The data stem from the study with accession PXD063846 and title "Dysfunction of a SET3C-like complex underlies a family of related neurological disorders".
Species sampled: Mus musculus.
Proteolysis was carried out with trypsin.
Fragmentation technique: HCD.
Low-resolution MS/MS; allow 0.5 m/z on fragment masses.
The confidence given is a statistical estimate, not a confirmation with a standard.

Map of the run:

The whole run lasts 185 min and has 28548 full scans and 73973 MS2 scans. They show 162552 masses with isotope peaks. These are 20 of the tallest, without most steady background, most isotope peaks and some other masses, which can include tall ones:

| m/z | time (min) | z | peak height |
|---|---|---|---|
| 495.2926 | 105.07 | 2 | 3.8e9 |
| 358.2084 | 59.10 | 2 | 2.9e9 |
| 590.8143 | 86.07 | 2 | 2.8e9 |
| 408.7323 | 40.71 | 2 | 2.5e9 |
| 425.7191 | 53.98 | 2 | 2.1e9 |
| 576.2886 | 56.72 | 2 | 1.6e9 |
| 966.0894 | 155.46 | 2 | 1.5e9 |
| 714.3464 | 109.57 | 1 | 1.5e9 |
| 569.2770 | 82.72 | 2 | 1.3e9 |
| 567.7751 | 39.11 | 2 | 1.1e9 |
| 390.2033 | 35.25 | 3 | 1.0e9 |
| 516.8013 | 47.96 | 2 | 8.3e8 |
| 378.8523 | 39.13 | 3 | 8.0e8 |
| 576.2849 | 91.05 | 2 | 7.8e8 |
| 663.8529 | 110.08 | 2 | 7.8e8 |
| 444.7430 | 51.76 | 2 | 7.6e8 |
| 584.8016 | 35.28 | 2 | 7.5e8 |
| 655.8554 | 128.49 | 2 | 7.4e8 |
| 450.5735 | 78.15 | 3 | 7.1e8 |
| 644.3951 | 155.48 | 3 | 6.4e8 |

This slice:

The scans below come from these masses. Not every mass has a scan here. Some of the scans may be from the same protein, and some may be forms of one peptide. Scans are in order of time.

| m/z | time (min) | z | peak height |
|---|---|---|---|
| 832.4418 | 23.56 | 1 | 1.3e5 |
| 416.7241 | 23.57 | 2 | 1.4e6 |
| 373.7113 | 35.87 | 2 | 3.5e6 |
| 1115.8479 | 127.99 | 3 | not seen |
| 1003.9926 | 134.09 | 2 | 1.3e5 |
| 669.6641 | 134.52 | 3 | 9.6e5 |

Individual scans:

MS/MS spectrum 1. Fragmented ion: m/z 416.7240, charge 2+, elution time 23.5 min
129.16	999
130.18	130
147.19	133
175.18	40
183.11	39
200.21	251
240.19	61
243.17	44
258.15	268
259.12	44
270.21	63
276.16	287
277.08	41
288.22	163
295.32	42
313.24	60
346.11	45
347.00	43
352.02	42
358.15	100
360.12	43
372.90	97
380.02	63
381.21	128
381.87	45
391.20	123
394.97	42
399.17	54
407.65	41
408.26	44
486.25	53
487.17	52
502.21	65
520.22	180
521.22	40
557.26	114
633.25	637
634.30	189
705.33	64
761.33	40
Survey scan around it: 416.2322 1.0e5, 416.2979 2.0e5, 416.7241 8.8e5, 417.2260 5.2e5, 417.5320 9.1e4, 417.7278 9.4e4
Sequences that fit:
* AKIEDEK | 99%
Identified fragments: 129.16 -> y1-H2O, 633.25 -> y5, 276.16 -> y2, 258.15 -> y2-H2O, 200.21 -> b2, 634.30 -> y5 iso1, 520.22 -> y4, 147.19 -> y1, 381.21 -> y6(2+), 391.20 -> y3, 557.26 -> b5, 502.21 -> y4-H2O, 313.24 -> b3, 295.32 -> b3-H2O, 521.22 -> y4 iso1, 761.33 -> y6, 183.11 -> b2-NH3

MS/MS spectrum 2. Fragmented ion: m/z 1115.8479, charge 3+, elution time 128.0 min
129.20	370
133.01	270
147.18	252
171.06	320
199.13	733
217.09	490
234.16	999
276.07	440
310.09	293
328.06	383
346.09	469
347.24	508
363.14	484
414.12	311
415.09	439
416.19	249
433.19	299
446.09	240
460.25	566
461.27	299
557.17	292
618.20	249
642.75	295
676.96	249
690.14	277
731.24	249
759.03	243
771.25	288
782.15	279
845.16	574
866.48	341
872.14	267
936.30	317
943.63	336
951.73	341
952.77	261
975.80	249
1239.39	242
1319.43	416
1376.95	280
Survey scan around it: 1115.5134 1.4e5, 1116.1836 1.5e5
Sequences that fit: no reliable match

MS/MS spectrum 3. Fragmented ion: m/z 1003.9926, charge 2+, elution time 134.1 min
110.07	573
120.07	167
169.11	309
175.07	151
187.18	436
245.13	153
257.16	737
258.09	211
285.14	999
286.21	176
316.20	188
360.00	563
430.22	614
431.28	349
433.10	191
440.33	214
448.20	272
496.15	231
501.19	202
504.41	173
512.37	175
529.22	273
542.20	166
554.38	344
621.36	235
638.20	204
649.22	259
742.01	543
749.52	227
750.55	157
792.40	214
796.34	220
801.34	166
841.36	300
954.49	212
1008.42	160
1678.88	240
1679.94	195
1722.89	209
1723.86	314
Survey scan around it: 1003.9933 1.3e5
Sequences that fit:
* HFYW(+3.99)YLTNEGIQYLR | 40%
Protein: Small ribosomal subunit protein eS10 (Rps10, P63325), if the peptide is right
Identified fragments: 285.14 -> b2, 257.16 -> a2, 430.22 -> b3-H2O, 448.20 -> b3, 749.52 -> y6, 1722.89 -> y13, 638.20 -> b4, 433.10 -> y3-H2O, 120.07 -> immonium F, 801.34 -> b5, 175.07 -> y1

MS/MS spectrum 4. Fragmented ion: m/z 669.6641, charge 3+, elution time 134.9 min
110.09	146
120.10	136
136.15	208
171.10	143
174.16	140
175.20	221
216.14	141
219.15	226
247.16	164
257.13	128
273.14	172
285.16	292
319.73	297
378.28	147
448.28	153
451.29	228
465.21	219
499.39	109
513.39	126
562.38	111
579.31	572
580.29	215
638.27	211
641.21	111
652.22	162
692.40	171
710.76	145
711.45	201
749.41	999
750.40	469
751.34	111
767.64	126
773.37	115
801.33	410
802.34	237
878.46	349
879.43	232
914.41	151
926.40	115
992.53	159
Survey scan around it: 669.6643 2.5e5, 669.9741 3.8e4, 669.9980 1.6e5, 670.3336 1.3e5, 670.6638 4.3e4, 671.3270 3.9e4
Sequences that fit:
* HFYW(+3.99)YLTNEGIQYLR | 90%
Protein: Small ribosomal subunit protein eS10 (Rps10, P63325)
Identified fragments: 749.41 -> y6, 579.31 -> y4, 750.40 -> y6 iso1, 801.33 -> b5, 878.46 -> y7, 319.73 -> b4(2+), 285.16 -> b2, 802.34 -> b5 iso1, 879.43 -> y7 iso1, 451.29 -> y3, 175.20 -> y1, 580.29 -> y4 iso1, 638.27 -> b4, 136.15 -> immonium Y, 692.40 -> y5, 992.53 -> y8, 448.28 -> b3, 914.41 -> b6, 110.09 -> immonium H, 120.10 -> immonium F, 257.13 -> a2, 773.37 -> a5, 499.39 -> b7-H2O(2+)

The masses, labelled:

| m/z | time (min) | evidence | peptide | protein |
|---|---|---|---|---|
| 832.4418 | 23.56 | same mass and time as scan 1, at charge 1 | AKIEDEK | - |
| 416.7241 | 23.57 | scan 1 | AKIEDEK | - |
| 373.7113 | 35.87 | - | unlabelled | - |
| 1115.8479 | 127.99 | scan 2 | unlabelled | - |
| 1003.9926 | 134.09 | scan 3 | HFYW(+3.99)YLTNEGIQYLR (only a guess) | Rps10, if the peptide is right |
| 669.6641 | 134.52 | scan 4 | HFYW(+3.99)YLTNEGIQYLR | Rps10 |